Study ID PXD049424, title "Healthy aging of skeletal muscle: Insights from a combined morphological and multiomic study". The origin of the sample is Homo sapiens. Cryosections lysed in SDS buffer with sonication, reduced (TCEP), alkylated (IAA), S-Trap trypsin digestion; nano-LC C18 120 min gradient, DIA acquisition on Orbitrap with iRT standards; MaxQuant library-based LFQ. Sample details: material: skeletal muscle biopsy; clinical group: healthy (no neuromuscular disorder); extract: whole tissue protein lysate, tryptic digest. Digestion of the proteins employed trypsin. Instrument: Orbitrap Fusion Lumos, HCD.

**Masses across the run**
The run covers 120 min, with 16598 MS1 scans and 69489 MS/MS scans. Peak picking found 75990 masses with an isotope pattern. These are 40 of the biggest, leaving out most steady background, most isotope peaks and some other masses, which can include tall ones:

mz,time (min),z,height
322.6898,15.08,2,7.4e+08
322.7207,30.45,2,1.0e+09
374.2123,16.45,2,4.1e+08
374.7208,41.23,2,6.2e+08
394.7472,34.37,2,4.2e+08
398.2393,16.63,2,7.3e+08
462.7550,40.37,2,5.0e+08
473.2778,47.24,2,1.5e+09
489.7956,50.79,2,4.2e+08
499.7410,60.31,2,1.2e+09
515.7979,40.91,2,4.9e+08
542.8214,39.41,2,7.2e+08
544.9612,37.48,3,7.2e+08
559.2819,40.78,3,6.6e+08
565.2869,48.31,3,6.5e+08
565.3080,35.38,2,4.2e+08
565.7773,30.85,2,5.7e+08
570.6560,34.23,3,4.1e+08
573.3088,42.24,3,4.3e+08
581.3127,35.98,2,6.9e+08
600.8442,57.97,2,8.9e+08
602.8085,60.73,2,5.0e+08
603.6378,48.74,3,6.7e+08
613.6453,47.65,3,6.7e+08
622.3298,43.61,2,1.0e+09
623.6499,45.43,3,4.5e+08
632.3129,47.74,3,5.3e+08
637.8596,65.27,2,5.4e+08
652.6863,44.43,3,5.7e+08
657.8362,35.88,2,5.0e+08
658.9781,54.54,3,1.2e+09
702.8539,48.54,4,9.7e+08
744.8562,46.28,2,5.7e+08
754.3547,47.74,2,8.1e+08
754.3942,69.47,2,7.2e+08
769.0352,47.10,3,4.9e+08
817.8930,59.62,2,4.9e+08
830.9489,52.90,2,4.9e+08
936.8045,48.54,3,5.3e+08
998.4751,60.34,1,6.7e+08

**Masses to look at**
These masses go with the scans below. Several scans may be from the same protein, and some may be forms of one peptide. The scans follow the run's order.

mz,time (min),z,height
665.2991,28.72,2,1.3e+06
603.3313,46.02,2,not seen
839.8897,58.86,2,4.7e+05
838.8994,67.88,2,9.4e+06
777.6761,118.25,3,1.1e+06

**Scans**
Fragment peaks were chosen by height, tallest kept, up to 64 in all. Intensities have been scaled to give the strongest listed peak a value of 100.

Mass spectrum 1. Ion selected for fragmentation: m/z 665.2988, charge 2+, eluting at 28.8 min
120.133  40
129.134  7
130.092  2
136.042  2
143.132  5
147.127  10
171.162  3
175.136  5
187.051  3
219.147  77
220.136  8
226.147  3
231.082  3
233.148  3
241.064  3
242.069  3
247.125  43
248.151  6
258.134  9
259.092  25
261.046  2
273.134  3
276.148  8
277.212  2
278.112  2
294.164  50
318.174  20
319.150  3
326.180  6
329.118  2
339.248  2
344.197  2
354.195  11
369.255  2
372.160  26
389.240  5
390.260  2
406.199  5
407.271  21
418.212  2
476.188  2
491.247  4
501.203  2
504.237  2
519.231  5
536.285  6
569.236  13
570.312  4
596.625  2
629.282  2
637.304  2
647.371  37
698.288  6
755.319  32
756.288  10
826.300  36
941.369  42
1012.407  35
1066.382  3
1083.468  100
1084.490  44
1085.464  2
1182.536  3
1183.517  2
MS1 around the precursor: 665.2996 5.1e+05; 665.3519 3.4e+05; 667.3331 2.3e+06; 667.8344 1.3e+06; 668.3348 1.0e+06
Peak annotations: 406.20 y3 +QCR | 569.24 y4 +Y | 698.29 y5 +E | 755.32 y6 +G | 941.37 y8 +DA | 1012.41 y9 +A | 1083.47 y10 +A | 1182.54 y11 +V | 318.17 b3 +FVA | 504.24 b5 +AD | 1066.38 y10-NH3 | 219.15 a2
Assignment: FVAADAGEYQCR, 99%

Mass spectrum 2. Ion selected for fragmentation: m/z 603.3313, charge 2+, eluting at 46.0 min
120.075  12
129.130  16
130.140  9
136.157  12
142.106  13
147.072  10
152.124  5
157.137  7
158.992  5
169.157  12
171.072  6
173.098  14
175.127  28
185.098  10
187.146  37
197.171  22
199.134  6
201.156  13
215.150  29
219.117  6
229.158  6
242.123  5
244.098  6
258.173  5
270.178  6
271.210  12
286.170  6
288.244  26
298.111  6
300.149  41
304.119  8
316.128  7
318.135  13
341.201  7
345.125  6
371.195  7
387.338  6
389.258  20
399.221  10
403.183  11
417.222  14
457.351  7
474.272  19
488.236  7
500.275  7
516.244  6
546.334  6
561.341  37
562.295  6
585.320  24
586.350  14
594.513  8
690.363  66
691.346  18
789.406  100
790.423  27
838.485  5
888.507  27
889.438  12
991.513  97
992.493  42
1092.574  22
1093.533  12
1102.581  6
Peak annotations: 561.34 y5 | 690.36 y6 +E | 888.51 y8 +VV | 991.51 y9 +C | 1092.57 y10 +T | 417.22 b4 | 300.15 b3-H2O | 399.22 b4-H2O | 187.15 a2 | 403.18 VESS internal
Assignment: LTCVVESSVLR, 99%

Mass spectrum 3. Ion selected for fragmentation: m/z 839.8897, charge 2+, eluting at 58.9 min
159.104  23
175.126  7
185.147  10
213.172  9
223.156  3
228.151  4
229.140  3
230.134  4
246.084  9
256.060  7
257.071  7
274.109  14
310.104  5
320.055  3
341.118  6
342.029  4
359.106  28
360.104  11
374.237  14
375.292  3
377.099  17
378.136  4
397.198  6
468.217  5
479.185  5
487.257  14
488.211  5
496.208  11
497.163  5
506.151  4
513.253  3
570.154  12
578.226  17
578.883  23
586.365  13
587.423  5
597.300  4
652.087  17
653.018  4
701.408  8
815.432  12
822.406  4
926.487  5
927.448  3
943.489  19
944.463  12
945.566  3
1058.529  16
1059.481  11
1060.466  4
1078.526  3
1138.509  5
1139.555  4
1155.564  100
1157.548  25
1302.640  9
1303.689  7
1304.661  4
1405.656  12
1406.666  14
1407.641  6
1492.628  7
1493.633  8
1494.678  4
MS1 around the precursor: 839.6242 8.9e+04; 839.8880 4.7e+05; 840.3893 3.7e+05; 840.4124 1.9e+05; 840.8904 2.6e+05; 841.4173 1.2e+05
Peak annotations: 586.37 y5 | 701.41 y6 +D | 815.43 y7 +N | 943.49 y8 +Q | 1058.53 y9 +D | 1155.56 y10 +P | 1302.64 y11 +F | 1405.66 y12 +C | 1492.63 y13 +S | 274.11 b2 +WS | 926.49 y8-NH3 | 1138.51 y10-NH3 | 359.11 b3-H2O | 488.21 FPDQ internal | 360.10 b3-H2O 13C | 1406.67 y12 13C | 1493.63 y13 13C
Assignment: WSCFPDQNDVIQAR, 99%

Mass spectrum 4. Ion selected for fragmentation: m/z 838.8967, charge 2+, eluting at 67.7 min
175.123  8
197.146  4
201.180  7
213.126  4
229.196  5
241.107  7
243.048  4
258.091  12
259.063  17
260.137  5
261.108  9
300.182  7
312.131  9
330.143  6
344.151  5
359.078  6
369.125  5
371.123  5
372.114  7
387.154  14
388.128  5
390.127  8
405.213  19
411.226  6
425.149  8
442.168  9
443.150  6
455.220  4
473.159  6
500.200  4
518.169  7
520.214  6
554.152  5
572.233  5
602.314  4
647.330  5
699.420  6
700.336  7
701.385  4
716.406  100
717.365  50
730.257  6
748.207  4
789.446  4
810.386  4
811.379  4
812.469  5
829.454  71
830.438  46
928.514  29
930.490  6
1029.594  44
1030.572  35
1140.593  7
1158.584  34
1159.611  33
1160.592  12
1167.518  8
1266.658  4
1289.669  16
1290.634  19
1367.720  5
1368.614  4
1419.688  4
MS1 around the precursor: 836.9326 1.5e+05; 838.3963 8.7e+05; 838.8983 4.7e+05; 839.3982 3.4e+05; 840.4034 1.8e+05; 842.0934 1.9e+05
Peak annotations: no assignments
Assignment: unassigned

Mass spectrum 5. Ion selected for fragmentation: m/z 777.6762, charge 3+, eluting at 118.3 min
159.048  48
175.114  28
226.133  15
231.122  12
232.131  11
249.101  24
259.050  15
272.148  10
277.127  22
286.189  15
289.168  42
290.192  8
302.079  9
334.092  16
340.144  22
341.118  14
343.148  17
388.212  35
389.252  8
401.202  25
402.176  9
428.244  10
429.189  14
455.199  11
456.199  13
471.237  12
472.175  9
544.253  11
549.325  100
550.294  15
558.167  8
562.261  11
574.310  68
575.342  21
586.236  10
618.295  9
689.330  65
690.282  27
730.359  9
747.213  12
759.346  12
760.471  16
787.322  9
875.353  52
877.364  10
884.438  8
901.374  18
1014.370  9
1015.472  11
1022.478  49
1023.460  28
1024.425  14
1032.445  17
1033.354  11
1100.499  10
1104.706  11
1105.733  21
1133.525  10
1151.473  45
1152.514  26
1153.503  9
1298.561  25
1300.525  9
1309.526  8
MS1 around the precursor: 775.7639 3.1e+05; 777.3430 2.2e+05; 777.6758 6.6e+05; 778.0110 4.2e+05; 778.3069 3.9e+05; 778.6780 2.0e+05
Peak annotations: 175.11 y1 +R | 232.13 y2 +G | 289.17 y3 +G | 574.31 y5 +WV | 689.33 y6 +D | 1022.48 y8 +FW | 1298.56 y10 +FE | 277.13 b2 +EF | 562.26 b5 +GID | 1309.53 b11 | 429.19 y7-H2O^2+ | 1133.53 y9-H2O | 544.25 b5-H2O
Assignment: EFGIDPQN(+0.98)MFEFWDWVGGR, 40% / EFGIDPQ(+0.98)NMFEFWDWVGGR, 35% / EFGIDPQNMFEFWDWVGGR with an M+1 precursor, 10% / none of these, 15%

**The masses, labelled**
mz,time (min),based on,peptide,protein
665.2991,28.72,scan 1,FVAADAGEYQCR,TTN
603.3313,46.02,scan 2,LTCVVESSVLR,TTN
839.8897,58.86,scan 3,WSCFPDQNDVIQAR,NEB
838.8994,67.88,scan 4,not assigned,-
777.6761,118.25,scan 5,EFGIDPQN(+0.98)MFEFWDWVGGR (modification uncertain),GPI

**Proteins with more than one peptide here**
- Scans 1 and 2: 2 peptides of Titin (TTN, Q8WZ42). These scans cover residues 5382-5393 and 33662-33672 of its 34350 residues.